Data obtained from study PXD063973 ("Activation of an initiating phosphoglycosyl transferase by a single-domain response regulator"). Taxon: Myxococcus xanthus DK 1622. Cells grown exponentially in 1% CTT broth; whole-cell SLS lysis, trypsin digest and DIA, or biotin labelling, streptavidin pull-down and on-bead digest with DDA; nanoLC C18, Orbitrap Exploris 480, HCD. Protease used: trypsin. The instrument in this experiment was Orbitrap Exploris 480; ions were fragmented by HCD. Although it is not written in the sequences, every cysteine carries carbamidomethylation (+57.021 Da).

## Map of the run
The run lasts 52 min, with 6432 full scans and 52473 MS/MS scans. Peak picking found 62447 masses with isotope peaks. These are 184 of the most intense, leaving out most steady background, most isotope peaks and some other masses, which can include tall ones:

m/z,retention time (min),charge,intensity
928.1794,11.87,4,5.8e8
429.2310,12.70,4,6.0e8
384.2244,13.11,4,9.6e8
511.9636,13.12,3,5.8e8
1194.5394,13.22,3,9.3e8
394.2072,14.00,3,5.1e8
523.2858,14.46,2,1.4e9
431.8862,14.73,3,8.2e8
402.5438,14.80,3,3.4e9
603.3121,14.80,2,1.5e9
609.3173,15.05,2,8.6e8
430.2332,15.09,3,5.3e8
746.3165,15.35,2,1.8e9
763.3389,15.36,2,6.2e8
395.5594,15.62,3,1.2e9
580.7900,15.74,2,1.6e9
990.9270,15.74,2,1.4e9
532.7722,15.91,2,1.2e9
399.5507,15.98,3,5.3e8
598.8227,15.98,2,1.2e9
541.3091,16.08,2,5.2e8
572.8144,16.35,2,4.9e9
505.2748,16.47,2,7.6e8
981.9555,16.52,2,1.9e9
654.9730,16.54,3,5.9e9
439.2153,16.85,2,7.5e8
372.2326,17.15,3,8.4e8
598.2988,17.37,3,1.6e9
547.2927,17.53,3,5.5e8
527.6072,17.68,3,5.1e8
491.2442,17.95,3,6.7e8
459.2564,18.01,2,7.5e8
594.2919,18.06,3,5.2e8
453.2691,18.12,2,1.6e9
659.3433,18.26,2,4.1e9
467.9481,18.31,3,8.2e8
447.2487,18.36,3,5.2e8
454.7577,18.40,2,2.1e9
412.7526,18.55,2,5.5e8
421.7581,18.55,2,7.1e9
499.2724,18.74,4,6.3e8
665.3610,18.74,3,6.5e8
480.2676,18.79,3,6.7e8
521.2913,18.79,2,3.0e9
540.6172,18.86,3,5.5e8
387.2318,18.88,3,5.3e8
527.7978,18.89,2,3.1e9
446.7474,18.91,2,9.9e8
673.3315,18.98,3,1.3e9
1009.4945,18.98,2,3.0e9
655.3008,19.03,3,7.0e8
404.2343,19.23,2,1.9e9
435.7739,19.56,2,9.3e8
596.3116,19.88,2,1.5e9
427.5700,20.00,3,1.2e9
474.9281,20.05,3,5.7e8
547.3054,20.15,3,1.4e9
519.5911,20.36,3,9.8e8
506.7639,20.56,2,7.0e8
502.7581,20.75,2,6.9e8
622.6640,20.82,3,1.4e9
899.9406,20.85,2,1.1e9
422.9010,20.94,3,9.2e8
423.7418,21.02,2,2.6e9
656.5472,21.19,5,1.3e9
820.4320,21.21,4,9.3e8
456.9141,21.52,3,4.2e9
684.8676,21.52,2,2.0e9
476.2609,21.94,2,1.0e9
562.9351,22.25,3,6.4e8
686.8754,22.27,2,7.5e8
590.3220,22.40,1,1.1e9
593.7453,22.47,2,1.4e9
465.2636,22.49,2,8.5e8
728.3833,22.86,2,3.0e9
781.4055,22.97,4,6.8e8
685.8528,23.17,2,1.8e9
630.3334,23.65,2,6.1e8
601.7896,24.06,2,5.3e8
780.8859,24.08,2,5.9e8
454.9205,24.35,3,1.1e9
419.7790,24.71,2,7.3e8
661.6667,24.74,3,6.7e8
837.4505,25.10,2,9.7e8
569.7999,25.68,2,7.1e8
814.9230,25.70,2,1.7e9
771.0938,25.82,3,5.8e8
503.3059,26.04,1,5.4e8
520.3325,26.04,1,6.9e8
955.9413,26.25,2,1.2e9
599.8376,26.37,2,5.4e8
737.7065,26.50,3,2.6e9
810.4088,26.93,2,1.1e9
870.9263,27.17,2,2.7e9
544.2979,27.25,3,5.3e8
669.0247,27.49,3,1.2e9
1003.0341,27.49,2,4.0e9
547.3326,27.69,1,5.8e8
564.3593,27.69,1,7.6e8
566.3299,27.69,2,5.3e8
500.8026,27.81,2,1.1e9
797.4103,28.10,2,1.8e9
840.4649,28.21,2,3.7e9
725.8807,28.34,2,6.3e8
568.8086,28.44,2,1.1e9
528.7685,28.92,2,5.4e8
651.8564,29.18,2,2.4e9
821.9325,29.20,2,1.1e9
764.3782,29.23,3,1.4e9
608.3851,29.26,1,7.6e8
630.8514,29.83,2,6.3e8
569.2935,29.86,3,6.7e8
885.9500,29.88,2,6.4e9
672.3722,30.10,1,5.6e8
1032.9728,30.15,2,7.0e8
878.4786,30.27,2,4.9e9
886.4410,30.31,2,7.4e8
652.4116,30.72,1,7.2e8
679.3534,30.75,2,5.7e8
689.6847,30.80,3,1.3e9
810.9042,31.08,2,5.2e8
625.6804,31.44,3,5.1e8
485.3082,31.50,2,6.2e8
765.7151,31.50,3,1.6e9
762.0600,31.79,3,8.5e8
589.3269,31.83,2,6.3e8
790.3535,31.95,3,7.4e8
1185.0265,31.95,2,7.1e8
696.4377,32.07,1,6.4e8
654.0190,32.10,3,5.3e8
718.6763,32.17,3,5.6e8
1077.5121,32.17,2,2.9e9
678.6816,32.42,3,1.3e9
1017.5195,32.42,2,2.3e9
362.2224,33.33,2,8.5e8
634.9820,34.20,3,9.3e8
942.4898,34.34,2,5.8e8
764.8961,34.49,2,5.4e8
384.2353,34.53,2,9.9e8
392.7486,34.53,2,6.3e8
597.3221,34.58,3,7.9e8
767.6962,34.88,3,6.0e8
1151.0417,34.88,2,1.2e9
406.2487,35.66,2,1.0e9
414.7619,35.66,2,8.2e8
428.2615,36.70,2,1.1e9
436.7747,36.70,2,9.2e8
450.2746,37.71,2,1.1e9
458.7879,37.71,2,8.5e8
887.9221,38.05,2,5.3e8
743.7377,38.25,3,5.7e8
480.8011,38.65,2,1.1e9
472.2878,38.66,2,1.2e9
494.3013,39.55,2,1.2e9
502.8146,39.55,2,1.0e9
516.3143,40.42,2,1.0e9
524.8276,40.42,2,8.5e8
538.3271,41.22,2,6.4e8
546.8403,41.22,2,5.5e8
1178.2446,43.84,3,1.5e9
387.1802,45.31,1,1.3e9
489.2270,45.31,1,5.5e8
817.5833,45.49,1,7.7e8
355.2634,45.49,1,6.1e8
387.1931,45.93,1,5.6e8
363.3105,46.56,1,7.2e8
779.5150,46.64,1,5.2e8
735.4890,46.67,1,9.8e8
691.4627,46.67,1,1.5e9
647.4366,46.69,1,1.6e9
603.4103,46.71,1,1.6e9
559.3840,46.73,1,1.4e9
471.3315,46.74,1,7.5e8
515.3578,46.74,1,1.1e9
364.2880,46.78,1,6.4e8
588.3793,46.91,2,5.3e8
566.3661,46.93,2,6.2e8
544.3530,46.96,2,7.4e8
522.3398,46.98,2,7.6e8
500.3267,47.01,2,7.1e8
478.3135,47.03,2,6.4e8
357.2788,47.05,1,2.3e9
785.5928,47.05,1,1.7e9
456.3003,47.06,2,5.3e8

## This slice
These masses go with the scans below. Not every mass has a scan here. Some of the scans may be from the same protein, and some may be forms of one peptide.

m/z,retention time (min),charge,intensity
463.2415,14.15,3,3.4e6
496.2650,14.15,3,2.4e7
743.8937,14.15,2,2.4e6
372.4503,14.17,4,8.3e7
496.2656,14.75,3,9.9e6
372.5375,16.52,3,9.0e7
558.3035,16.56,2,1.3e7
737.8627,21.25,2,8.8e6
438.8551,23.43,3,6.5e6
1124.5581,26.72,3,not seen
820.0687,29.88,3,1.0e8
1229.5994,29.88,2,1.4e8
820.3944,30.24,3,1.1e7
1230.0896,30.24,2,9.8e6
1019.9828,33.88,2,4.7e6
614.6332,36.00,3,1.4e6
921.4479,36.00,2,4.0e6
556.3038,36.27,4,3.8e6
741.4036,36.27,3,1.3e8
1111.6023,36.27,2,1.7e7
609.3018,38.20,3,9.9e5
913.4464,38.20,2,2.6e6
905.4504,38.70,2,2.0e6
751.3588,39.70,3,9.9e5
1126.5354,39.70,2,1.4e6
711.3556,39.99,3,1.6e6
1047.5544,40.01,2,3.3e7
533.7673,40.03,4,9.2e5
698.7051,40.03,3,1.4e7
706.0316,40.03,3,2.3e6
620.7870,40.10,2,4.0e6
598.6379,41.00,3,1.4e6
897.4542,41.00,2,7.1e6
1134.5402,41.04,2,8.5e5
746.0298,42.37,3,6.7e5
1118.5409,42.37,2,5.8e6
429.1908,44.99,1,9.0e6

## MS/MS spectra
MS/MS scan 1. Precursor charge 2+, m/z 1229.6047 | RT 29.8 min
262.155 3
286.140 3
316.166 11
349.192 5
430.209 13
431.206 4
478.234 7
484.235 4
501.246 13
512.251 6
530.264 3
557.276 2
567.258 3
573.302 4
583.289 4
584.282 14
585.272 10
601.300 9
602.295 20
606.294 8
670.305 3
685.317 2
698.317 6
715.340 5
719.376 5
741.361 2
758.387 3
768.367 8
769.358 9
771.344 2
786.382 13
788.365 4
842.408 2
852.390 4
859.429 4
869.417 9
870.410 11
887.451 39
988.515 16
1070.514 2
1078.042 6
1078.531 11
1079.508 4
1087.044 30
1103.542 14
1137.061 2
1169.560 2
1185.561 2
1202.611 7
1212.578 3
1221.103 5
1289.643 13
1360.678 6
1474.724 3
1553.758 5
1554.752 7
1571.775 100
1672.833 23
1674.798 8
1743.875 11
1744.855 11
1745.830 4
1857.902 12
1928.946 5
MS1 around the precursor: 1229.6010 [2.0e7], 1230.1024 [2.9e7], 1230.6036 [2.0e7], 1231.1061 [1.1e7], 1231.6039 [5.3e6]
Leading candidate: EGVPFANATPNASVDTPALQEMAK - 99%
Source protein: Myo-inositol-1-phosphate synthase (MXAN_0452, Q1DF51)
Peak labels: [(349.192, "y3"), (478.234, "y4"), (606.294, "y5"), (719.376, "y6"), (988.515, "y9"), (1103.542, "y10"), (1202.611, "y11"), (1289.643, "y12"), (1360.678, "y13"), (1474.724, "y14"), (1571.775, "y15"), (1672.833, "y16"), (1743.875, "y17"), (1857.902, "y18"), (1928.946, "y19"), (1087.044, "y21^2"), (286.140, "b3"), (530.264, "b5"), (601.300, "b6"), (715.340, "b7"), (786.382, "b8"), (1169.560, "b12"), (1553.758, "y15-H2O"), (1554.752, "y15-NH3"), (1078.042, "y21-H2O^2"), (1078.531, "y21-NH3^2"), (512.251, "b5-H2O"), (583.289, "b6-H2O"), (698.317, "b7-NH3"), (768.367, "b8-H2O"), (769.358, "b8-NH3"), (869.417, "b9-H2O"), (870.410, "b9-NH3"), (573.302, "a6"), (758.387, "a8"), (316.166, "PFA internal"), (430.209, "PFAN internal"), (501.246, "PFANA internal"), (602.295, "PFANAT internal")]

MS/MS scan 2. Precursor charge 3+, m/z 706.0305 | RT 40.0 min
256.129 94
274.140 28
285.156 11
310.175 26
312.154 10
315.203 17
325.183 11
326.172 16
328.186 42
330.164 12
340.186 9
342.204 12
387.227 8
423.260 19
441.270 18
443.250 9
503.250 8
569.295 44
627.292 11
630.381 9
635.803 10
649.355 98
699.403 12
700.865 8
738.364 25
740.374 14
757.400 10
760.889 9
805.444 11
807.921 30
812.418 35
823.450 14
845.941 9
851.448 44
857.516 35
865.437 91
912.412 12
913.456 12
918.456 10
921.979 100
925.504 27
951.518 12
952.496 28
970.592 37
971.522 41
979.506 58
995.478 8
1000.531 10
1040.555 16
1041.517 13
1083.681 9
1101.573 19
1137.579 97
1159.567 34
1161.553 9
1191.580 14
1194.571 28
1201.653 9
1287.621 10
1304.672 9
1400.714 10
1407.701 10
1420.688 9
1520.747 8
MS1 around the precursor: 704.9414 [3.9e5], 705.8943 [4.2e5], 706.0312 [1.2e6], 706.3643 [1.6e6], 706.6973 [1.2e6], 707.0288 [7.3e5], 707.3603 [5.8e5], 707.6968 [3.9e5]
Leading candidate: no reliable match

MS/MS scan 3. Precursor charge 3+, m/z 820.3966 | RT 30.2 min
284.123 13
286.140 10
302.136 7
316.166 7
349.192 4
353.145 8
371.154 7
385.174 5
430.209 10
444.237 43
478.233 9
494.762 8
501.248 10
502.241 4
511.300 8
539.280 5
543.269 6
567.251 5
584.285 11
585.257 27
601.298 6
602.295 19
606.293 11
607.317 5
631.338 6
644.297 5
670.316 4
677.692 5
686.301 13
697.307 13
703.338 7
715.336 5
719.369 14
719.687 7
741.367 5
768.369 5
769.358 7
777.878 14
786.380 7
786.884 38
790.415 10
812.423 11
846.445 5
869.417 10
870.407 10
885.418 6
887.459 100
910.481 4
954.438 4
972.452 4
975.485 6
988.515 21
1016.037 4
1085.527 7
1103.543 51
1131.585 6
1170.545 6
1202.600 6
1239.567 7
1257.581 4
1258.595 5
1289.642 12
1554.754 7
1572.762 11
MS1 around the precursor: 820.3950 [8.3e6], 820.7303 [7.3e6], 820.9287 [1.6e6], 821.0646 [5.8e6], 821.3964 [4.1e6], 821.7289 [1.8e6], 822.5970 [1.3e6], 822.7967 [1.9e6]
Compared with scan 1, the neutral mass is about 0.97 Da heavier. The peaks in common include scan 1's b8, y3, y4, y5, y9, y10, y11 and y12. Shifted by that mass: scan 1's b12 to 1170.545, y15 to 1572.762.
Leading candidate: EGVPFANATPN(deam)ASVDTPALQEMAK - 95%
Source protein: Myo-inositol-1-phosphate synthase (MXAN_0452, Q1DF51)
Peak labels: [(349.192, "y3"), (478.233, "y4"), (606.293, "y5"), (790.415, "y7"), (887.459, "y8"), (444.237, "y8^2"), (988.515, "y9"), (494.762, "y9^2"), (1103.543, "y10"), (1202.600, "y11"), (1289.642, "y12"), (1572.762, "y15"), (786.884, "y15^2"), (286.140, "b3"), (601.298, "b6"), (715.336, "b7"), (786.380, "b8"), (1170.545, "b12"), (1257.581, "b13"), (1085.527, "y10-H2O"), (543.269, "y10-H2O^2"), (1554.754, "y15-H2O"), (777.878, "y15-H2O^2"), (768.369, "b8-H2O"), (769.358, "b8-NH3"), (869.417, "b9-H2O"), (870.407, "b9-NH3"), (1239.567, "b13-H2O"), (284.123, "PN(deam)A internal"), (302.136, "SVD internal"), (316.166, "PFA internal"), (371.154, "PN(deam)AS internal"), (385.174, "ATPN(deam) internal"), (430.209, "PFAN internal"), (501.248, "PFANA internal"), (539.280, "PALQE internal"), (585.257, "PN(deam)ASVD internal"), (602.295, "PFANAT internal"), (1258.595, "b13 isotope")]

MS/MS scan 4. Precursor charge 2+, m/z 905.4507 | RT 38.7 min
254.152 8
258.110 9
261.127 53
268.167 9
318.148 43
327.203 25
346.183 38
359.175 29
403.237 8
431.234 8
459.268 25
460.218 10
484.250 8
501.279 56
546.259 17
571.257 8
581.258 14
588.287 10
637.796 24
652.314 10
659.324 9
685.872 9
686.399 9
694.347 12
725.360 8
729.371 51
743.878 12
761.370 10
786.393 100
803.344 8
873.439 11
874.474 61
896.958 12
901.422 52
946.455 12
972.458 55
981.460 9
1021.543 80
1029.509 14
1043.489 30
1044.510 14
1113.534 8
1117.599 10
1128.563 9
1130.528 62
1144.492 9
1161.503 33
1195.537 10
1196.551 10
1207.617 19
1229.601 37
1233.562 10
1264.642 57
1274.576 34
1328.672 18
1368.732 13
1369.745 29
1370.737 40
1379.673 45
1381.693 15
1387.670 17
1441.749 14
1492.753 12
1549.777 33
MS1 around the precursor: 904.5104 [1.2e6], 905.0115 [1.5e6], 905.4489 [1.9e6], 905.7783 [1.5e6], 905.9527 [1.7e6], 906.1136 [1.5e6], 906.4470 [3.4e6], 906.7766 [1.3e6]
Leading candidate: M(ox)LGLDGWFSTNILGNR - 99%
Source protein: Myo-inositol-1-phosphate synthase (MXAN_0452, Q1DF51)
Peak labels: [(346.183, "y3"), (459.268, "y4"), (686.399, "y6"), (874.474, "y8"), (1021.543, "y9"), (1207.617, "y10"), (1264.642, "y11"), (1379.673, "y12"), (1492.753, "y13"), (1549.777, "y14"), (261.127, "b2"), (318.148, "b3"), (431.234, "b4"), (546.259, "b5"), (254.152, "b3-CH4SO"), (725.360, "b7-CH4SO"), (403.237, "a4")]

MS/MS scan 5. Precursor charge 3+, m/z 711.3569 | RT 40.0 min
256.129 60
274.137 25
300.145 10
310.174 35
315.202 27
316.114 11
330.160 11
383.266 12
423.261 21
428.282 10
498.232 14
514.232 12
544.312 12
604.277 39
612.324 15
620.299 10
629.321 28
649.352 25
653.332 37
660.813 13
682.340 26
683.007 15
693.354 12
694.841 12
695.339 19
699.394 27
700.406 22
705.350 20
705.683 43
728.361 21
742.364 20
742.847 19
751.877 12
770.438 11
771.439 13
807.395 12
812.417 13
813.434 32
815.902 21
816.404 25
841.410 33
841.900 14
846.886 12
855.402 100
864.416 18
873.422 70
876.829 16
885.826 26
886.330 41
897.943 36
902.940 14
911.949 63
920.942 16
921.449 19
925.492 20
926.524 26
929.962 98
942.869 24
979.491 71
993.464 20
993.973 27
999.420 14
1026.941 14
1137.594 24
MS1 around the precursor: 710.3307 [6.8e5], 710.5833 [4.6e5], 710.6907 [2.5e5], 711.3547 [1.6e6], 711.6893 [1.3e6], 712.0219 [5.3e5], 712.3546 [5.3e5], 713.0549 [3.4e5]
Leading candidate: SSVLDTILQPDLYPELYK with a potassium ion in place of a proton (+37.956 Da) (unlocalised) - 90%
Source protein: Myo-inositol-1-phosphate synthase (MXAN_0452, Q1DF51)
Peak labels: [(310.174, "y2"), (423.261, "y3"), (649.352, "y5"), (812.417, "y6"), (925.492, "y7"), (1137.594, "y9"), (873.422, "y14^2"), (929.962, "y15^2"), (979.491, "y16^2"), (653.332, "y16^3"), (682.340, "y17^3"), (274.137, "b3"), (864.416, "y14-H2O^2"), (921.449, "y15-NH3^2"), (256.129, "b3-H2O"), (705.350, "parent-H2O^3"), (705.683, "parent-NH3^3")]

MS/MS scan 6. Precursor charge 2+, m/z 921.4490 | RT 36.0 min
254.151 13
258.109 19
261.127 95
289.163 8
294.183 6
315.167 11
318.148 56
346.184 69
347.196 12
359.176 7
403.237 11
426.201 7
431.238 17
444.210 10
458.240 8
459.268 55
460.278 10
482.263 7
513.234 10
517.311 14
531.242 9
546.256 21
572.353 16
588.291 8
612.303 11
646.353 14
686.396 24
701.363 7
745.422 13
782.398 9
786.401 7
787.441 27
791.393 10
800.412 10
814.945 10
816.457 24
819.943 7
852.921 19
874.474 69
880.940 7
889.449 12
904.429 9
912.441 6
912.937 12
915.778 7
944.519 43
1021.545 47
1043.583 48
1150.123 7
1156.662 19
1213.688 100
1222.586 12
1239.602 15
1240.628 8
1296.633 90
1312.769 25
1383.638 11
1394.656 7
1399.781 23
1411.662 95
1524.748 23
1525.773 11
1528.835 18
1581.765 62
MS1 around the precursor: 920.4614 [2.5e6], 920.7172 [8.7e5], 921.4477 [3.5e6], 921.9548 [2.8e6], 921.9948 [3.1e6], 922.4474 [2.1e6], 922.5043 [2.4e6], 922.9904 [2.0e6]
Relative to scan 4, this peptide measures about 32.00 Da heavier. The peaks in common include scan 4's b3, b4, b5, y3, y4, y6, y8 and y9. Shifted by that mass: scan 4's y10 to 1239.602, y11 to 1296.633, y12 to 1411.662, y13 to 1524.748, y14 to 1581.765.
Leading candidate: M(ox)LGLDGW(diox)FSTNILGNR - 90%
Source protein: Myo-inositol-1-phosphate synthase (MXAN_0452, Q1DF51)
Peak labels: [(289.163, "y2"), (346.184, "y3"), (459.268, "y4"), (572.353, "y5"), (686.396, "y6"), (787.441, "y7"), (874.474, "y8"), (1021.545, "y9"), (1239.602, "y10"), (1296.633, "y11"), (1411.662, "y12"), (1524.748, "y13"), (1581.765, "y14"), (791.393, "y14^2"), (261.127, "b2"), (318.148, "b3"), (431.238, "b4"), (546.256, "b5"), (1383.638, "b12"), (1222.586, "y10-NH3"), (254.151, "b3-CH4SO"), (482.263, "b5-CH4SO"), (403.237, "a4"), (889.449, "parent-CH4SO^2"), (912.441, "parent-H2O^2"), (912.937, "parent-NH3^2")]

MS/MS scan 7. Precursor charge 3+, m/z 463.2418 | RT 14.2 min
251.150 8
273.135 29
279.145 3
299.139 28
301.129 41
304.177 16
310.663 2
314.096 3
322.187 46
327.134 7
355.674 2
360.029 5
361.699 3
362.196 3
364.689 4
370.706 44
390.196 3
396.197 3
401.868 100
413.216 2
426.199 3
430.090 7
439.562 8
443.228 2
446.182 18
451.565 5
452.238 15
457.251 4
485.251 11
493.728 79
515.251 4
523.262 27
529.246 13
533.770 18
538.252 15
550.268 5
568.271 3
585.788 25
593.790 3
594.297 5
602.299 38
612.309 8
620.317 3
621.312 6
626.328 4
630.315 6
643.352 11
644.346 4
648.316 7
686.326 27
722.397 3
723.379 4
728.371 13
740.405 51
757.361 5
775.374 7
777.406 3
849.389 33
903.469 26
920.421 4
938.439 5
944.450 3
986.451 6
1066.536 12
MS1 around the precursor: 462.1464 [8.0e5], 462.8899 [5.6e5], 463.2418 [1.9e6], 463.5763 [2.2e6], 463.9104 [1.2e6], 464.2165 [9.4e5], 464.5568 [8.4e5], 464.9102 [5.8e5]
Leading candidate: AIHYYPPRGDAK - 99%
Source protein: Myo-inositol-1-phosphate synthase (MXAN_0452, Q1DF51)
Peak labels: [(390.196, "y4"), (643.352, "y6"), (740.405, "y7"), (370.706, "y7^2"), (903.469, "y8"), (452.238, "y8^2"), (1066.536, "y9"), (533.770, "y9^2"), (602.299, "y10^2"), (401.868, "y10^3"), (439.562, "y11^3"), (322.187, "b3"), (485.251, "b4"), (648.316, "b5"), (585.788, "b10^2"), (621.312, "b11^2"), (626.328, "y6-NH3"), (722.397, "y7-H2O"), (723.379, "y7-NH3"), (361.699, "y7-H2O^2"), (362.196, "y7-NH3^2"), (443.228, "y8-H2O^2"), (593.790, "y10-NH3^2"), (304.177, "b3-H2O"), (620.317, "a5"), (251.150, "IH internal"), (273.135, "HY-CO internal"), (299.139, "YY-CO internal"), (301.129, "HY internal"), (327.134, "YY internal"), (523.262, "PPRGD internal"), (594.297, "PPRGDA internal")]

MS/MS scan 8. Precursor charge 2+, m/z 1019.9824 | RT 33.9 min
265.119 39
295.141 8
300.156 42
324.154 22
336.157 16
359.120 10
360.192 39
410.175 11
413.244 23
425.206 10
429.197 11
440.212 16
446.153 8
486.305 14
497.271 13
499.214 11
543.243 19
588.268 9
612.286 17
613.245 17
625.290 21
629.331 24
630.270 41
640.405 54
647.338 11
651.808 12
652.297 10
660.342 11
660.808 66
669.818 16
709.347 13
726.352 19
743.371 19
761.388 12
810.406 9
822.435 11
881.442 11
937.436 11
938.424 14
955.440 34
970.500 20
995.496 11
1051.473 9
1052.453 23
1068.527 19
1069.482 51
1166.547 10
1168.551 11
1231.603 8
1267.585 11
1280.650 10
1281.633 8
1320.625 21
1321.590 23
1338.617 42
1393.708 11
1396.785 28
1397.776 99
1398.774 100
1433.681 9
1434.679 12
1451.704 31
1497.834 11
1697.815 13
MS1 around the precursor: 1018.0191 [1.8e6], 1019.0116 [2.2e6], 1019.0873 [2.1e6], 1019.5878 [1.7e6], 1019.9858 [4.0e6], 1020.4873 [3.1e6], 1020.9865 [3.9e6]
Leading candidate: ALDENSPDINPTALYTYAA - 99%
Source protein: Myo-inositol-1-phosphate synthase (MXAN_0452, Q1DF51)
Peak labels: [(324.154, "y3"), (425.206, "y4"), (588.268, "y5"), (970.500, "y9"), (300.156, "b3"), (429.197, "b4"), (543.243, "b5"), (630.270, "b6"), (955.440, "b9"), (1069.482, "b10"), (1166.547, "b11"), (1267.585, "b12"), (1338.617, "b13"), (1451.704, "b14"), (613.245, "b6-NH3"), (937.436, "b9-H2O"), (938.424, "b9-NH3"), (1051.473, "b10-H2O"), (1052.453, "b10-NH3"), (1320.625, "b13-H2O"), (1321.590, "b13-NH3"), (1433.681, "b14-H2O"), (1434.679, "b14-NH3"), (1697.815, "b16-H2O"), (336.157, "TYA internal"), (359.120, "DEN internal"), (440.212, "PDIN internal"), (446.153, "DENS internal"), (647.338, "PTALYT internal")]

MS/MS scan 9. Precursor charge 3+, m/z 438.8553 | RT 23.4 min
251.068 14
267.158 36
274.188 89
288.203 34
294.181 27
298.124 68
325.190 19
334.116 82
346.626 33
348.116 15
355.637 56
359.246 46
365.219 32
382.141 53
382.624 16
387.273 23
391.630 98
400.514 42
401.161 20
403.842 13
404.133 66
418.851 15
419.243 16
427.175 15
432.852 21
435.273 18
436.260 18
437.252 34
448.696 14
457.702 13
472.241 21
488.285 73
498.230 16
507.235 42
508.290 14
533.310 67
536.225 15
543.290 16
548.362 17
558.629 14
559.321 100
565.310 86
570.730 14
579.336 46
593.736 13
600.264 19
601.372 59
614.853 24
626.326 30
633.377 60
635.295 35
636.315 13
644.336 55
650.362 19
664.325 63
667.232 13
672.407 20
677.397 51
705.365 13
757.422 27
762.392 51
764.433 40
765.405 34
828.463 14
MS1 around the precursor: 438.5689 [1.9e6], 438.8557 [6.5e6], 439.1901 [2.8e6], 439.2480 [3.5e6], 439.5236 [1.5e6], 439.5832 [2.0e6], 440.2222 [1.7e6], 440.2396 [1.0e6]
Leading candidate: DGEVLDDPAAFK with a calcium ion in place of two protons (+37.947 Da) (unlocalised) - 90%
Source protein: Myo-inositol-1-phosphate synthase (MXAN_0452, Q1DF51)
Peak labels: [(294.181, "y2"), (365.219, "y3"), (436.260, "y4"), (533.310, "y5"), (267.158, "y5^2"), (457.702, "y8^2"), (507.235, "y9^2"), (600.264, "y11^2"), (400.514, "y11^3"), (401.161, "b4"), (667.232, "b6"), (448.696, "y8-H2O^2"), (498.230, "y9-H2O^2"), (432.852, "parent-H2O^3")]

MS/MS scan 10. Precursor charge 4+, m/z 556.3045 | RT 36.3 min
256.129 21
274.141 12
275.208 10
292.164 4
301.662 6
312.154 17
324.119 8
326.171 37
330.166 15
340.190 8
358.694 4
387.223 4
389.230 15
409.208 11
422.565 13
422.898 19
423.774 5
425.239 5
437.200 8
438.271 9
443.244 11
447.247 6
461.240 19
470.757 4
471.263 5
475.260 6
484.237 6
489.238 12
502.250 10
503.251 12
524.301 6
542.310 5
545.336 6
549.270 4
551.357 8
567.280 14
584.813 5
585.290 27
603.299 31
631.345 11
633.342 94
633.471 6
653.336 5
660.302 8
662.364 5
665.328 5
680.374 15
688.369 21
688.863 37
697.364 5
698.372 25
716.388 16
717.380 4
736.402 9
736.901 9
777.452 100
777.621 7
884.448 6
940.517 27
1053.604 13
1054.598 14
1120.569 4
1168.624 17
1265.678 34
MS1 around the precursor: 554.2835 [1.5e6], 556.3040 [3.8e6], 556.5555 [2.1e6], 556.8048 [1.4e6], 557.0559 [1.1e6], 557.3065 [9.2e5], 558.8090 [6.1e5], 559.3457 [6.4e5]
Leading candidate: SSVLDTILQPDLYPELYKK - 99%
Source protein: Myo-inositol-1-phosphate synthase (MXAN_0452, Q1DF51)
Peak labels: [(275.208, "y2"), (438.271, "y3"), (551.357, "y4"), (777.452, "y6"), (389.230, "y6^2"), (940.517, "y7"), (470.757, "y7^2"), (1053.604, "y8"), (1168.624, "y9"), (584.813, "y9^2"), (1265.678, "y10"), (633.342, "y10^2"), (422.565, "y10^3"), (697.364, "y11^2"), (274.141, "b3"), (387.223, "b4"), (502.250, "b5"), (603.299, "b6"), (716.388, "b7"), (688.369, "y11-H2O^2"), (688.863, "y11-NH3^2"), (256.129, "b3-H2O"), (484.237, "b5-H2O"), (585.290, "b6-H2O"), (698.372, "b7-H2O"), (292.164, "YK internal"), (312.154, "LDT-H2O internal"), (326.171, "PDL internal"), (330.166, "LDT internal"), (489.238, "PDLY internal"), (503.251, "LYPE internal"), (631.345, "PELYK internal"), (422.898, "y10^3 isotope"), (471.263, "y7^2 isotope")]

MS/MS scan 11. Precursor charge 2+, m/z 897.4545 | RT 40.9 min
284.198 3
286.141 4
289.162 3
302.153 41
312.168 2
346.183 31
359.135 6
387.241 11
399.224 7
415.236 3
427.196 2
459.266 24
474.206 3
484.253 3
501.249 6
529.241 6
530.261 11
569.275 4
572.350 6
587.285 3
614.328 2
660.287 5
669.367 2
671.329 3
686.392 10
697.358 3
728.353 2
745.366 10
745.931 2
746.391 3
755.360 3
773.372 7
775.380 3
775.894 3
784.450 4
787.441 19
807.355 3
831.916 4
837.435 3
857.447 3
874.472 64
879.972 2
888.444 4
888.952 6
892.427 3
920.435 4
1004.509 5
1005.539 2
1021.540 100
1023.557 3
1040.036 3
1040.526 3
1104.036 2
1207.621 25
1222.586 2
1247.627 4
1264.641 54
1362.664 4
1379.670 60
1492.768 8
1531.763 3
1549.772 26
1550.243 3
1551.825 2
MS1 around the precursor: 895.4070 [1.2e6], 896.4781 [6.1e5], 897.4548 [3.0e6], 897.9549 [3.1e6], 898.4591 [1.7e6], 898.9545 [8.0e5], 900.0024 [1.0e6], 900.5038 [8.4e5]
Against scan 4, this peptide measures about 15.99 Da lighter. Shared peaks include that scan's y4, y6, y8, y9, y10, y11, y12 and y14. Shifted by that mass: that scan's b3 to 302.153, b4 to 415.236, b5 to 530.261.
Leading candidate: MLGLDGWFSTNILGNR - 99%
Source protein: Myo-inositol-1-phosphate synthase (MXAN_0452, Q1DF51)
Peak labels: [(289.162, "y2"), (346.183, "y3"), (459.266, "y4"), (572.350, "y5"), (686.392, "y6"), (787.441, "y7"), (874.472, "y8"), (1021.540, "y9"), (1207.621, "y10"), (1264.641, "y11"), (1379.670, "y12"), (1549.772, "y14"), (302.153, "b3"), (415.236, "b4"), (530.261, "b5"), (587.285, "b6"), (920.435, "b8"), (669.367, "y6-NH3"), (857.447, "y8-NH3"), (1004.509, "y9-NH3"), (1531.763, "y14-H2O"), (569.275, "b6-H2O"), (755.360, "b7-H2O"), (387.241, "a4"), (888.444, "parent-H2O^2"), (284.198, "LGL internal"), (286.141, "GLD internal"), (359.135, "DGW internal"), (399.224, "LGLD internal"), (888.952, "parent-H2O^2 isotope")]

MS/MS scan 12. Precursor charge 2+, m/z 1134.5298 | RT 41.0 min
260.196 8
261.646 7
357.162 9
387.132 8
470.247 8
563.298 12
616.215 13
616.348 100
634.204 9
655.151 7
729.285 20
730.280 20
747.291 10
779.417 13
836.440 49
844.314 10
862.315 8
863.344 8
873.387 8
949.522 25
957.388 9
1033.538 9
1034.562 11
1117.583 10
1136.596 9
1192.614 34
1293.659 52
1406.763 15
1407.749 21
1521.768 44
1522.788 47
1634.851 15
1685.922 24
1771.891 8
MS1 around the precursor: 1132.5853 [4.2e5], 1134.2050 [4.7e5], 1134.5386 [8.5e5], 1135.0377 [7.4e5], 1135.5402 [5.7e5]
Leading candidate: EGW(diox)DNIDITGWLGYPMQIK - 85%
Source protein: Myo-inositol-1-phosphate synthase (MXAN_0452, Q1DF51)
Peak labels: [(260.196, "y2"), (616.348, "y5"), (779.417, "y6"), (836.440, "y7"), (949.522, "y8"), (1192.614, "y10"), (1293.659, "y11"), (1406.763, "y12"), (1521.768, "y13"), (1634.851, "y14"), (634.204, "b5"), (747.291, "b6"), (862.315, "b7"), (387.132, "b3-H2O"), (729.285, "b6-H2O"), (844.314, "b7-H2O"), (957.388, "b8-H2O")]

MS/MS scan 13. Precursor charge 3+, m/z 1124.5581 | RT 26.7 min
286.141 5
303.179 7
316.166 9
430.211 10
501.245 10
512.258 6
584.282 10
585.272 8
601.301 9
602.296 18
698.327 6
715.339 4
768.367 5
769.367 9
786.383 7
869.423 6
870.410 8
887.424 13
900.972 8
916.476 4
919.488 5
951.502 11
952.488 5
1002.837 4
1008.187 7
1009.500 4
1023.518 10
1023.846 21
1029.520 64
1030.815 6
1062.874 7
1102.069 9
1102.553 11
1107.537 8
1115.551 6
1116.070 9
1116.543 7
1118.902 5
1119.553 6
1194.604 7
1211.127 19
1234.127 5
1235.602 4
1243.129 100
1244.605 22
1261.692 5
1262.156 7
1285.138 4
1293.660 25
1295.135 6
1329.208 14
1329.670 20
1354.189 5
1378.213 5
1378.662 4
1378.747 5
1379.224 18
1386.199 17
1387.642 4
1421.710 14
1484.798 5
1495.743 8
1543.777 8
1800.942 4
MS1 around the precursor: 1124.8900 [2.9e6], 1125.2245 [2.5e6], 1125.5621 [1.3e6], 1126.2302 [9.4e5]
Compared with scan 1, the neutral mass is about 913.46 Da heavier. Recurring here: scan 1's b3, b6, b7 and b8. Moved by the same mass, divided by the ion's charge: that scan's y21^2 to 1543.777 (y30^2 here).
Leading candidate: EGVPFANATPNASVDTPALQEM(ox)AKQESVAVAGR - 90%
Source protein: Myo-inositol-1-phosphate synthase (MXAN_0452, Q1DF51)
Peak labels: [(303.179, "y3"), (1800.942, "y17"), (900.972, "y17^2"), (951.502, "y18^2"), (1102.069, "y21^2"), (1194.604, "y23^2"), (1243.129, "y24^2"), (1293.660, "y25^2"), (1386.199, "y27^2"), (1421.710, "y28^2"), (1543.777, "y30^2"), (1029.520, "y30^3"), (286.141, "b3"), (601.301, "b6"), (715.339, "b7"), (786.383, "b8"), (887.424, "b9"), (1211.127, "y24-CH4SO^2"), (1234.127, "y24-H2O^2"), (1285.138, "y25-NH3^2"), (1354.189, "y27-CH4SO^2"), (512.258, "b5-H2O"), (698.327, "b7-NH3"), (768.367, "b8-H2O"), (769.367, "b8-NH3"), (869.423, "b9-H2O"), (870.410, "b9-NH3"), (1118.902, "parent-NH3^3"), (316.166, "PFA internal"), (430.211, "PFAN internal"), (501.245, "PFANA internal"), (602.296, "PFANAT internal")]

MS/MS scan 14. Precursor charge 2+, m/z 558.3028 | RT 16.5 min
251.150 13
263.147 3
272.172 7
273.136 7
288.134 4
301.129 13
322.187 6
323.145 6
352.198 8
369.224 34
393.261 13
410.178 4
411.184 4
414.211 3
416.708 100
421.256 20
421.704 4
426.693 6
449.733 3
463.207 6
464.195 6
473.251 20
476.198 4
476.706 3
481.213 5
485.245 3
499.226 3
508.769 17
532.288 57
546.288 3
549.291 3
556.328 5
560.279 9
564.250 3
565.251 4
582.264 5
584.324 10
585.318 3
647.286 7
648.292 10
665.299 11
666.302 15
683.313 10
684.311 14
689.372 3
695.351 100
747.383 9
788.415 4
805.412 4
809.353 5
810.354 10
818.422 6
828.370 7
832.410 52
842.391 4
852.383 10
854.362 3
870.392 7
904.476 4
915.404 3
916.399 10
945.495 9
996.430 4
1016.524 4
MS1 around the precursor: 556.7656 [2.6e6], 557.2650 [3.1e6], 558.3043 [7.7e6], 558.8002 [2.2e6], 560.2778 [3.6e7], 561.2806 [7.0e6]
Leading candidate: VAIHYYPPR - 99%
Source protein: Myo-inositol-1-phosphate synthase (MXAN_0452, Q1DF51)
Peak labels: [(272.172, "y2"), (369.224, "y3"), (532.288, "y4"), (695.351, "y5"), (832.410, "y6"), (416.708, "y6^2"), (945.495, "y7"), (473.251, "y7^2"), (1016.524, "y8"), (508.769, "y8^2"), (421.256, "b4"), (584.324, "b5"), (747.383, "b6"), (352.198, "y3-NH3"), (393.261, "a4"), (556.328, "a5"), (251.150, "IH internal"), (273.136, "HY-CO internal"), (301.129, "HY internal"), (322.187, "AIH internal"), (414.211, "IHY internal"), (464.195, "HYY internal")]

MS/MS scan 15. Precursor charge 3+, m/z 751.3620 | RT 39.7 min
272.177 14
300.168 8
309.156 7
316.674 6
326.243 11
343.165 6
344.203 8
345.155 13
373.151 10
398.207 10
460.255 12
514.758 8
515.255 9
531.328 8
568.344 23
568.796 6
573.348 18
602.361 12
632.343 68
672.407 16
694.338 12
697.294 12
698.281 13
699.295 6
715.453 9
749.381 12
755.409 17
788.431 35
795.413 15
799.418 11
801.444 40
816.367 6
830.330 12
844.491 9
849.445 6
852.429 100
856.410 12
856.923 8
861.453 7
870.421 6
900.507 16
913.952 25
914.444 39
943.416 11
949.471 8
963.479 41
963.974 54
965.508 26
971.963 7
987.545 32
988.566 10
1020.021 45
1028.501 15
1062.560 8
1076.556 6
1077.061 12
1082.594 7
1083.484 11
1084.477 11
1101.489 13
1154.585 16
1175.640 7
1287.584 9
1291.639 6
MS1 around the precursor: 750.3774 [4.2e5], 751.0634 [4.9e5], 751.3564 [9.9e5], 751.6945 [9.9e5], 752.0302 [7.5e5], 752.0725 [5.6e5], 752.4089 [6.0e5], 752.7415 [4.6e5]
Leading candidate: EGWDNIDITGWLGYPM(ox)QIK - 90%
Source protein: Myo-inositol-1-phosphate synthase (MXAN_0452, Q1DF51)
Peak labels: [(632.343, "y5"), (316.674, "y5^2"), (795.413, "y6"), (398.207, "y6^2"), (852.429, "y7"), (965.508, "y8"), (373.151, "b3"), (830.330, "b7"), (943.416, "b8"), (1101.489, "b10"), (1287.584, "b11"), (568.344, "y5-CH4SO"), (788.431, "y7-CH4SO"), (1291.639, "y11-H2O"), (697.294, "b6-H2O"), (698.281, "b6-NH3"), (1083.484, "b10-H2O"), (1084.477, "b10-NH3"), (345.155, "a3")]
Likely interfering peptide: WLLDQVPASSGISVEVLDVAR (3+, m/z 752.08): y4 460.255, y6 672.407, b6 755.409, y7 801.444, y9 987.545, b11 1154.585

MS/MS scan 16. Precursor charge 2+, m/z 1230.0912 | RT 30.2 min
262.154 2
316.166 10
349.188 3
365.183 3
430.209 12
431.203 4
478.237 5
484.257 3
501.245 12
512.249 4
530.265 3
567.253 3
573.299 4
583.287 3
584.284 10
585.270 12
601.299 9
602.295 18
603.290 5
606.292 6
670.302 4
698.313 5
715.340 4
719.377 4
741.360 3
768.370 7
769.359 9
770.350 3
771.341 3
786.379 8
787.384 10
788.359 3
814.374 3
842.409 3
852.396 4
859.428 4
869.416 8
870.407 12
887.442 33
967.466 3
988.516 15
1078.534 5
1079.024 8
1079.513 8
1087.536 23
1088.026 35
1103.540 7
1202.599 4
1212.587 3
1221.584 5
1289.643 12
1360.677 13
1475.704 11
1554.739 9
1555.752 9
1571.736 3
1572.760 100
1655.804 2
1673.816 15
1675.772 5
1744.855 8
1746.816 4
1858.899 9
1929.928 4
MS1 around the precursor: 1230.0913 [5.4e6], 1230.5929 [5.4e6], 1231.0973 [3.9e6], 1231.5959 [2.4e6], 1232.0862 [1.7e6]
The same neutral mass as scan 3, in a different charge state and at about the same time. Shared peaks include scan 3's y3, y4, y5, y9, y10, y11, y12 and y15.
Leading candidate: EGVPFANATPN(deam)ASVDTPALQEMAK - 99%
Source protein: Myo-inositol-1-phosphate synthase (MXAN_0452, Q1DF51)
Peak labels: [(349.188, "y3"), (478.237, "y4"), (606.292, "y5"), (719.377, "y6"), (988.516, "y9"), (1103.540, "y10"), (1202.599, "y11"), (1289.643, "y12"), (1360.677, "y13"), (1475.704, "y14"), (1572.760, "y15"), (1673.816, "y16"), (1744.855, "y17"), (1858.899, "y18"), (1929.928, "y19"), (1087.536, "y21^2"), (530.265, "b5"), (601.299, "b6"), (715.340, "b7"), (786.379, "b8"), (887.442, "b9"), (1554.739, "y15-H2O"), (1555.752, "y15-NH3"), (1655.804, "y16-H2O"), (1078.534, "y21-H2O^2"), (1079.024, "y21-NH3^2"), (365.183, "b4-H2O"), (512.249, "b5-H2O"), (583.287, "b6-H2O"), (698.313, "b7-NH3"), (768.370, "b8-H2O"), (769.359, "b8-NH3"), (869.416, "b9-H2O"), (870.407, "b9-NH3"), (967.466, "b10-NH3"), (859.428, "a9"), (1221.584, "parent-NH3^2"), (316.166, "PFA internal"), (430.209, "PFAN internal"), (501.245, "PFANA internal"), (602.295, "PFANAT internal")]

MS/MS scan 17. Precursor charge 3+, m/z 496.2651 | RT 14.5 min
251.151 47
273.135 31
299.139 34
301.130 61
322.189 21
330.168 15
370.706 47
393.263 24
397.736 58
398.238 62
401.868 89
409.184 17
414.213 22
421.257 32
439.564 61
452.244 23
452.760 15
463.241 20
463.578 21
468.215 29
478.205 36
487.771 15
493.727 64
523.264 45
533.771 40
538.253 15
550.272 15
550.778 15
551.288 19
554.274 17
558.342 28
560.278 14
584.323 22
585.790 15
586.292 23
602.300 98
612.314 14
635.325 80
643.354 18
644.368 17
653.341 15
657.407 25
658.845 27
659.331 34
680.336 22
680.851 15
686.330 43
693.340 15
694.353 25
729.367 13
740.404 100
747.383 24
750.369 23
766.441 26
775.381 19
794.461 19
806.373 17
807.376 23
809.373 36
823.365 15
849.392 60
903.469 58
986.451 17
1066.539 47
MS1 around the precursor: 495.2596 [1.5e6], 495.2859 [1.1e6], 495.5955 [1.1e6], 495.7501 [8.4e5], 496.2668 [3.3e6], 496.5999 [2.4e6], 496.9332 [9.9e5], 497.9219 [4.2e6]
Relative to scan 7, the neutral mass is about 99.07 Da heavier. Recurring here: that scan's y7^2, y8, y8^2, y9, y9^2, y10^2, y10^3 and y11^3. Shifted by that mass, divided by the ion's charge: scan 7's b3 to 421.257 (b4 here), b4 to 584.323 (b5 here), b5 to 747.383 (b6 here), b10^2 to 635.325 (b11^2 here).
Leading candidate: VAIHYYPPRGDAK - 99%
Source protein: Myo-inositol-1-phosphate synthase (MXAN_0452, Q1DF51)
Peak labels: [(643.354, "y6"), (740.404, "y7"), (370.706, "y7^2"), (903.469, "y8"), (452.244, "y8^2"), (1066.539, "y9"), (533.771, "y9^2"), (602.300, "y10^2"), (401.868, "y10^3"), (658.845, "y11^2"), (439.564, "y11^3"), (694.353, "y12^2"), (463.241, "y12^3"), (421.257, "b4"), (584.323, "b5"), (747.383, "b6"), (635.325, "b11^2"), (729.367, "b6-H2O"), (393.263, "a4"), (322.189, "AIH internal"), (414.213, "IHY internal"), (523.264, "PPRGD internal"), (463.578, "y12^3 isotope")]

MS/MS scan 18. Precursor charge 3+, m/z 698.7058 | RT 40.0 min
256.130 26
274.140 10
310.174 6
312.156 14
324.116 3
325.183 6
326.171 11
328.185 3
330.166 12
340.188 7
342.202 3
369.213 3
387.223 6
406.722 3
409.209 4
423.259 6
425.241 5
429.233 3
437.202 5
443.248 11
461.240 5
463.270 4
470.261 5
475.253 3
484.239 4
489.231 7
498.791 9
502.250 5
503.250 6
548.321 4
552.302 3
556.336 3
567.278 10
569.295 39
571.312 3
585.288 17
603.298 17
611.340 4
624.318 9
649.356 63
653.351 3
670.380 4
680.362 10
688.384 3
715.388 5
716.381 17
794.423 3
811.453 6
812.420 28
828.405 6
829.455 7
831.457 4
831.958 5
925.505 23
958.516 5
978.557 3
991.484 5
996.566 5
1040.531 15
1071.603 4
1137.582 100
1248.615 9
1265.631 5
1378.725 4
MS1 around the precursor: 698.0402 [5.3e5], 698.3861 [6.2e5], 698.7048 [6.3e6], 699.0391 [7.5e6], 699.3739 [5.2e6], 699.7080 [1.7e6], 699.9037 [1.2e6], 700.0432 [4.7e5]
Against scan 5, this peptide measures about 37.95 Da lighter. Recurring here: that scan's b3, y2, y3, y5, y6, y7 and y9.
Leading candidate: SSVLDTILQPDLYPELYK - 99%
Source protein: Myo-inositol-1-phosphate synthase (MXAN_0452, Q1DF51)
Peak labels: [(310.174, "y2"), (423.259, "y3"), (552.302, "y4"), (649.356, "y5"), (325.183, "y5^2"), (812.420, "y6"), (925.505, "y7"), (1040.531, "y8"), (1137.582, "y9"), (569.295, "y9^2"), (1265.631, "y10"), (1378.725, "y11"), (274.140, "b3"), (387.223, "b4"), (502.250, "b5"), (603.298, "b6"), (716.381, "b7"), (1248.615, "y10-NH3"), (624.318, "y10-H2O^2"), (256.130, "b3-H2O"), (369.213, "b4-H2O"), (484.239, "b5-H2O"), (585.288, "b6-H2O"), (811.453, "b8-H2O"), (688.384, "a7"), (312.156, "LDT-H2O internal"), (326.171, "PDL internal"), (328.185, "VLD internal"), (330.166, "LDT internal"), (340.188, "PEL internal"), (429.233, "VLDT internal"), (443.248, "LDTI internal"), (489.231, "PDLY internal"), (503.250, "LYPE internal")]

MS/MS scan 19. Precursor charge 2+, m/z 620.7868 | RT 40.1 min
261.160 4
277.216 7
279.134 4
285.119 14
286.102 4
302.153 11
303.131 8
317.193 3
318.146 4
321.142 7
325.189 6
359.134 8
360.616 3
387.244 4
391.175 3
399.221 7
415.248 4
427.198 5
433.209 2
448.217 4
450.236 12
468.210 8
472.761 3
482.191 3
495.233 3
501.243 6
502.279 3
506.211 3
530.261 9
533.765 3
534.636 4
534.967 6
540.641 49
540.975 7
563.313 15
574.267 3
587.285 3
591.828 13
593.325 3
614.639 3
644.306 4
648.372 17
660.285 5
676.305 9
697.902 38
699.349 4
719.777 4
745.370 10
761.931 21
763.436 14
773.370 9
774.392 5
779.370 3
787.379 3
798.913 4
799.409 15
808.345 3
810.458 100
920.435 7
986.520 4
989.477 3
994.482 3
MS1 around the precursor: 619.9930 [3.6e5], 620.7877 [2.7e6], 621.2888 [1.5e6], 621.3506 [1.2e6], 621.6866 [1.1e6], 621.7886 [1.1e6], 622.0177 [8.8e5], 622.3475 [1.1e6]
Relative to scan 11, the neutral mass is about 553.34 Da lighter. The peaks in common include scan 11's b3, b5, b6 and b8. Shifted by that mass: scan 11's y8 to 321.142 (y3 here), y9 to 468.210 (y4 here).
Leading candidate: MLGLDGWFSTN - 75%
Source protein: Myo-inositol-1-phosphate synthase (MXAN_0452, Q1DF51), if the peptide is right
Peak labels: [(321.142, "y3"), (468.210, "y4"), (302.153, "b3"), (530.261, "b5"), (587.285, "b6"), (773.370, "b7"), (920.435, "b8"), (303.131, "y3-H2O"), (745.370, "a7")]

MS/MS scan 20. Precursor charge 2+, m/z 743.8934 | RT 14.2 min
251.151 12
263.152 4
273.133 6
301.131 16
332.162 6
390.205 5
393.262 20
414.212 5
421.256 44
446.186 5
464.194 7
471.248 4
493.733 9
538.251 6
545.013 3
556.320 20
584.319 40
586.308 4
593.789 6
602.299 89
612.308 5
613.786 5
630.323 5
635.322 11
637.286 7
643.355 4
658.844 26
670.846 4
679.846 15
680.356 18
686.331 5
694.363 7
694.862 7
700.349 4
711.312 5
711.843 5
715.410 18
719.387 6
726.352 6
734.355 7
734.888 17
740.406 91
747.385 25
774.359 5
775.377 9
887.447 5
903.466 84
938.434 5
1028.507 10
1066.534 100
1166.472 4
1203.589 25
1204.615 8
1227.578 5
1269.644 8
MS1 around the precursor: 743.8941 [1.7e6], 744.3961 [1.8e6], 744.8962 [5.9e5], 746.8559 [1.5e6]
Same neutral mass as scan 17, at another charge and at about the same time. The peaks in common include scan 17's b11^2, y6, y7, y8, y9, y10^2, y11^2 and y12^2.
Leading candidate: VAIHYYPPRGDAK - 99%
Source protein: Myo-inositol-1-phosphate synthase (MXAN_0452, Q1DF51)
Peak labels: [(390.205, "y4"), (643.355, "y6"), (740.406, "y7"), (903.466, "y8"), (1066.534, "y9"), (1203.589, "y10"), (602.299, "y10^2"), (658.844, "y11^2"), (694.363, "y12^2"), (421.256, "b4"), (584.319, "b5"), (747.385, "b6"), (471.248, "b8^2"), (1269.644, "b11"), (635.322, "b11^2"), (670.846, "b12^2"), (593.789, "y10-NH3^2"), (393.262, "a4"), (719.387, "a6"), (734.888, "parent-H2O^2"), (251.151, "IH internal"), (273.133, "HY-CO internal"), (301.131, "HY internal"), (414.212, "IHY internal"), (464.194, "HYY internal"), (694.862, "y12^2 isotope")]

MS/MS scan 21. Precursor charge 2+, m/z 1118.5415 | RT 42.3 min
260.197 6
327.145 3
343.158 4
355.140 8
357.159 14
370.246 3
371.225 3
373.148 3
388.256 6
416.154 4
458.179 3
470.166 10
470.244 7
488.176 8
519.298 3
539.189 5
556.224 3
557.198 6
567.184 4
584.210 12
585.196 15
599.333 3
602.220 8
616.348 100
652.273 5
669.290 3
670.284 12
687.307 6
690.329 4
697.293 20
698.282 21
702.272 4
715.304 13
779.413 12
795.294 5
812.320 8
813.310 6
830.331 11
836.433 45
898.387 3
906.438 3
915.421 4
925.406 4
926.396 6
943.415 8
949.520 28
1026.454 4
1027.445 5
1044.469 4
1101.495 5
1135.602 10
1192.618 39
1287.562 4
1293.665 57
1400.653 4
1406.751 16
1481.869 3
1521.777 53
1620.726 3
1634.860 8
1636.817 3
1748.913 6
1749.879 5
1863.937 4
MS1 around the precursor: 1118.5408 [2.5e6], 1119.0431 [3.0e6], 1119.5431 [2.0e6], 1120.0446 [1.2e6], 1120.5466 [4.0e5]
Relative to scan 15, the neutral mass is about 16.00 Da lighter. Shared peaks include scan 15's b3, b7, b8, b10 and b11. Shifted by that mass: that scan's y5 to 616.348, y6 to 779.413, y7 to 836.433, y8 to 949.520.
Leading candidate: EGWDNIDITGWLGYPMQIK - 99%
Source protein: Myo-inositol-1-phosphate synthase (MXAN_0452, Q1DF51)
Peak labels: [(260.197, "y2"), (388.256, "y3"), (519.298, "y4"), (616.348, "y5"), (779.413, "y6"), (836.433, "y7"), (949.520, "y8"), (1135.602, "y9"), (1192.618, "y10"), (1293.665, "y11"), (1406.751, "y12"), (1521.777, "y13"), (1634.860, "y14"), (1748.913, "y15"), (1863.937, "y16"), (373.148, "b3"), (488.176, "b4"), (602.220, "b5"), (715.304, "b6"), (830.331, "b7"), (943.415, "b8"), (1044.469, "b9"), (1101.495, "b10"), (1287.562, "b11"), (1400.653, "b12"), (1620.726, "b14"), (370.246, "y3-H2O"), (371.225, "y3-NH3"), (355.140, "b3-H2O"), (470.166, "b4-H2O"), (584.210, "b5-H2O"), (585.196, "b5-NH3"), (697.293, "b6-H2O"), (698.282, "b6-NH3"), (812.320, "b7-H2O"), (813.310, "b7-NH3"), (925.406, "b8-H2O"), (926.396, "b8-NH3"), (1026.454, "b9-H2O"), (1027.445, "b9-NH3"), (687.307, "a6"), (915.421, "a8"), (343.158, "DNI internal"), (357.159, "PMQ internal"), (416.154, "WDN internal"), (470.244, "PMQI internal")]

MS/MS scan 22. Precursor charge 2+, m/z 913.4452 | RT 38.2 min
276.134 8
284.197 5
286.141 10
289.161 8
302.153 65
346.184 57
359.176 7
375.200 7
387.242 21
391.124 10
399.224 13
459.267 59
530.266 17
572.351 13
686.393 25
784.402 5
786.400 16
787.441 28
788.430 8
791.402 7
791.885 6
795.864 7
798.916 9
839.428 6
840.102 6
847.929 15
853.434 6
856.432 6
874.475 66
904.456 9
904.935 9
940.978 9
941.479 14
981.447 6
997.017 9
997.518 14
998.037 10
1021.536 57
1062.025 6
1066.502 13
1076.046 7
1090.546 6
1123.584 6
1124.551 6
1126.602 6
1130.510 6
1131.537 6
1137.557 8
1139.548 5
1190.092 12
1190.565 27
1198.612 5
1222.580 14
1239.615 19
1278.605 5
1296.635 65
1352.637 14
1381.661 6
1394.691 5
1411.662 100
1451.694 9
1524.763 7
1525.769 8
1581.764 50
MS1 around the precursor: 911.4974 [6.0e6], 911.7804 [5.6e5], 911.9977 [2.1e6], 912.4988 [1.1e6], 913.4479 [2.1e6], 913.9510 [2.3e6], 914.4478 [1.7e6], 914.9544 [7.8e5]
Against scan 6, this peptide measures about 16.01 Da lighter. Shared peaks include scan 6's y6, y7, y8, y9, y10, y11, y12 and y14.
Leading candidate: MLGLDGW(diox)FSTNILGNR - 90%
Source protein: Myo-inositol-1-phosphate synthase (MXAN_0452, Q1DF51)
Peak labels: [(289.161, "y2"), (346.184, "y3"), (459.267, "y4"), (572.351, "y5"), (686.393, "y6"), (787.441, "y7"), (874.475, "y8"), (1021.536, "y9"), (1239.615, "y10"), (1296.635, "y11"), (1411.662, "y12"), (1581.764, "y14"), (847.929, "y15^2"), (302.153, "b3"), (530.266, "b5"), (1222.580, "y10-NH3"), (904.935, "parent-NH3^2"), (284.197, "LGL internal"), (286.141, "GLD internal"), (391.124, "DGW(diox) internal"), (399.224, "LGLD internal")]

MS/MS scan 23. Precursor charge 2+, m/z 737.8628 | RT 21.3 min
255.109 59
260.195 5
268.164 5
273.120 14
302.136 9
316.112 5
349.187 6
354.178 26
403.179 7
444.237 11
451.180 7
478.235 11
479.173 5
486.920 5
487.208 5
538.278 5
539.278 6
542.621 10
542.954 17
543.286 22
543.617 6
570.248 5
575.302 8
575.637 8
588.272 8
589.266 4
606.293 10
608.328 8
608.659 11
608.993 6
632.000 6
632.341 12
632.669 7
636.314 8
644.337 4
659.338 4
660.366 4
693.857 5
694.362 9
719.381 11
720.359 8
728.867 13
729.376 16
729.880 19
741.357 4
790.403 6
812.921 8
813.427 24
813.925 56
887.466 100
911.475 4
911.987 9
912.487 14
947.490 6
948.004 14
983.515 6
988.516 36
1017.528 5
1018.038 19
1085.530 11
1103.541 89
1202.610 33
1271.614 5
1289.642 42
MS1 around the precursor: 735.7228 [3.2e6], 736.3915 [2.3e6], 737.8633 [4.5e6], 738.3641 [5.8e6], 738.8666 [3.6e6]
Relative to scan 1, the neutral mass is about 983.48 Da lighter. Recurring here: scan 1's y3, y4, y5, y6, y9, y10, y11 and y12.
Leading candidate: NASVDTPALQEMAK - 99%
Source protein: Myo-inositol-1-phosphate synthase (MXAN_0452, Q1DF51)
Peak labels: [(349.187, "y3"), (478.235, "y4"), (606.293, "y5"), (719.381, "y6"), (887.466, "y8"), (444.237, "y8^2"), (988.516, "y9"), (1103.541, "y10"), (1202.610, "y11"), (1289.642, "y12"), (273.120, "b3"), (589.266, "y5-NH3"), (1085.530, "y10-H2O"), (636.314, "y12-H2O^2"), (255.109, "b3-H2O"), (354.178, "b4-H2O"), (570.248, "b6-H2O"), (728.867, "parent-H2O^2"), (302.136, "SVD internal")]

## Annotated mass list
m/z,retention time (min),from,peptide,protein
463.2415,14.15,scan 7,AIHYYPPRGDAK,Myo-inositol-1-phosphate synthase (Q1DF51)
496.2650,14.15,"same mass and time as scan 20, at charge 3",VAIHYYPPRGDAK,Myo-inositol-1-phosphate synthase (Q1DF51)
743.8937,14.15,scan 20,VAIHYYPPRGDAK,Myo-inositol-1-phosphate synthase (Q1DF51)
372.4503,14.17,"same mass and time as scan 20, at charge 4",VAIHYYPPRGDAK,Myo-inositol-1-phosphate synthase (Q1DF51)
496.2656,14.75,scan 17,VAIHYYPPRGDAK,Myo-inositol-1-phosphate synthase (Q1DF51)
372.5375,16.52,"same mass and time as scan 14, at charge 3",VAIHYYPPR,Myo-inositol-1-phosphate synthase (Q1DF51)
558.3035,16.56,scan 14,VAIHYYPPR,Myo-inositol-1-phosphate synthase (Q1DF51)
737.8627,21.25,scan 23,NASVDTPALQEMAK,Myo-inositol-1-phosphate synthase (Q1DF51)
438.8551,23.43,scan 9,"DGEVLDDPAAFK and a calcium ion in place of two protons (+37.947 Da), position not fixed by the fragments",Myo-inositol-1-phosphate synthase (Q1DF51)
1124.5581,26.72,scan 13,EGVPFANATPNASVDTPALQEM(ox)AKQESVAVAGR,Myo-inositol-1-phosphate synthase (Q1DF51)
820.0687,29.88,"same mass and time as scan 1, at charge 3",EGVPFANATPNASVDTPALQEMAK,Myo-inositol-1-phosphate synthase (Q1DF51)
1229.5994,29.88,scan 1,EGVPFANATPNASVDTPALQEMAK,Myo-inositol-1-phosphate synthase (Q1DF51)
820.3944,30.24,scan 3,EGVPFANATPN(deam)ASVDTPALQEMAK,Myo-inositol-1-phosphate synthase (Q1DF51)
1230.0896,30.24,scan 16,EGVPFANATPN(deam)ASVDTPALQEMAK,Myo-inositol-1-phosphate synthase (Q1DF51)
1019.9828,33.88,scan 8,ALDENSPDINPTALYTYAA,Myo-inositol-1-phosphate synthase (Q1DF51)
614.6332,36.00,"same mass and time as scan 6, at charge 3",M(ox)LGLDGW(diox)FSTNILGNR,Myo-inositol-1-phosphate synthase (Q1DF51)
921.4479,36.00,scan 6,M(ox)LGLDGW(diox)FSTNILGNR,Myo-inositol-1-phosphate synthase (Q1DF51)
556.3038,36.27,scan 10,SSVLDTILQPDLYPELYKK,Myo-inositol-1-phosphate synthase (Q1DF51)
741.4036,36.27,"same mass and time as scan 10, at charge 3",SSVLDTILQPDLYPELYKK,Myo-inositol-1-phosphate synthase (Q1DF51)
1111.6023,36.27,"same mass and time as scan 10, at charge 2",SSVLDTILQPDLYPELYKK,Myo-inositol-1-phosphate synthase (Q1DF51)
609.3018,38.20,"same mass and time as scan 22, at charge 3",MLGLDGW(diox)FSTNILGNR,Myo-inositol-1-phosphate synthase (Q1DF51)
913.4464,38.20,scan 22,MLGLDGW(diox)FSTNILGNR,Myo-inositol-1-phosphate synthase (Q1DF51)
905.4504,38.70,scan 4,M(ox)LGLDGWFSTNILGNR,Myo-inositol-1-phosphate synthase (Q1DF51)
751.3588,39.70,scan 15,EGWDNIDITGWLGYPM(ox)QIK,Myo-inositol-1-phosphate synthase (Q1DF51)
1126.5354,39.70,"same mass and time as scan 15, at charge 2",EGWDNIDITGWLGYPM(ox)QIK,Myo-inositol-1-phosphate synthase (Q1DF51)
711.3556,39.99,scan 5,"SSVLDTILQPDLYPELYK, carrying a potassium ion in place of a proton (+37.956 Da) at an undetermined site",Myo-inositol-1-phosphate synthase (Q1DF51)
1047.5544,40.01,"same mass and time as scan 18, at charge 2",SSVLDTILQPDLYPELYK,Myo-inositol-1-phosphate synthase (Q1DF51)
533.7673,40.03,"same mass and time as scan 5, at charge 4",SSVLDTILQPDLYPELYK + a potassium ion in place of a proton (+37.956 Da) (site open),Myo-inositol-1-phosphate synthase (Q1DF51)
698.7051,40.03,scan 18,SSVLDTILQPDLYPELYK,Myo-inositol-1-phosphate synthase (Q1DF51)
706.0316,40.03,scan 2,unknown,-
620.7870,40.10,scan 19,MLGLDGWFSTN (uncertain),"Myo-inositol-1-phosphate synthase (Q1DF51), if the peptide is right"
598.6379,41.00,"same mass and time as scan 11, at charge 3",MLGLDGWFSTNILGNR,Myo-inositol-1-phosphate synthase (Q1DF51)
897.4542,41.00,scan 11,MLGLDGWFSTNILGNR,Myo-inositol-1-phosphate synthase (Q1DF51)
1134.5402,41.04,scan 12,EGW(diox)DNIDITGWLGYPMQIK,Myo-inositol-1-phosphate synthase (Q1DF51)
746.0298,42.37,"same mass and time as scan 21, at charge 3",EGWDNIDITGWLGYPMQIK,Myo-inositol-1-phosphate synthase (Q1DF51)
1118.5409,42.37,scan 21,EGWDNIDITGWLGYPMQIK,Myo-inositol-1-phosphate synthase (Q1DF51)
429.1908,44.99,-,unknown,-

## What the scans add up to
- Scans 1, 3, 4, 5, 6, 7, 8, 9, 10, 11, 12, 13, 14, 15, 16, 17, 18, 20, 21, 22 and 23: 12 peptides of Myo-inositol-1-phosphate synthase (MXAN_0452, Q1DF51). These scans cover residues 190-208, 211-243, 264-291, 298-316 and 321-352 of its 444 residues. Scan 19 may belong here too.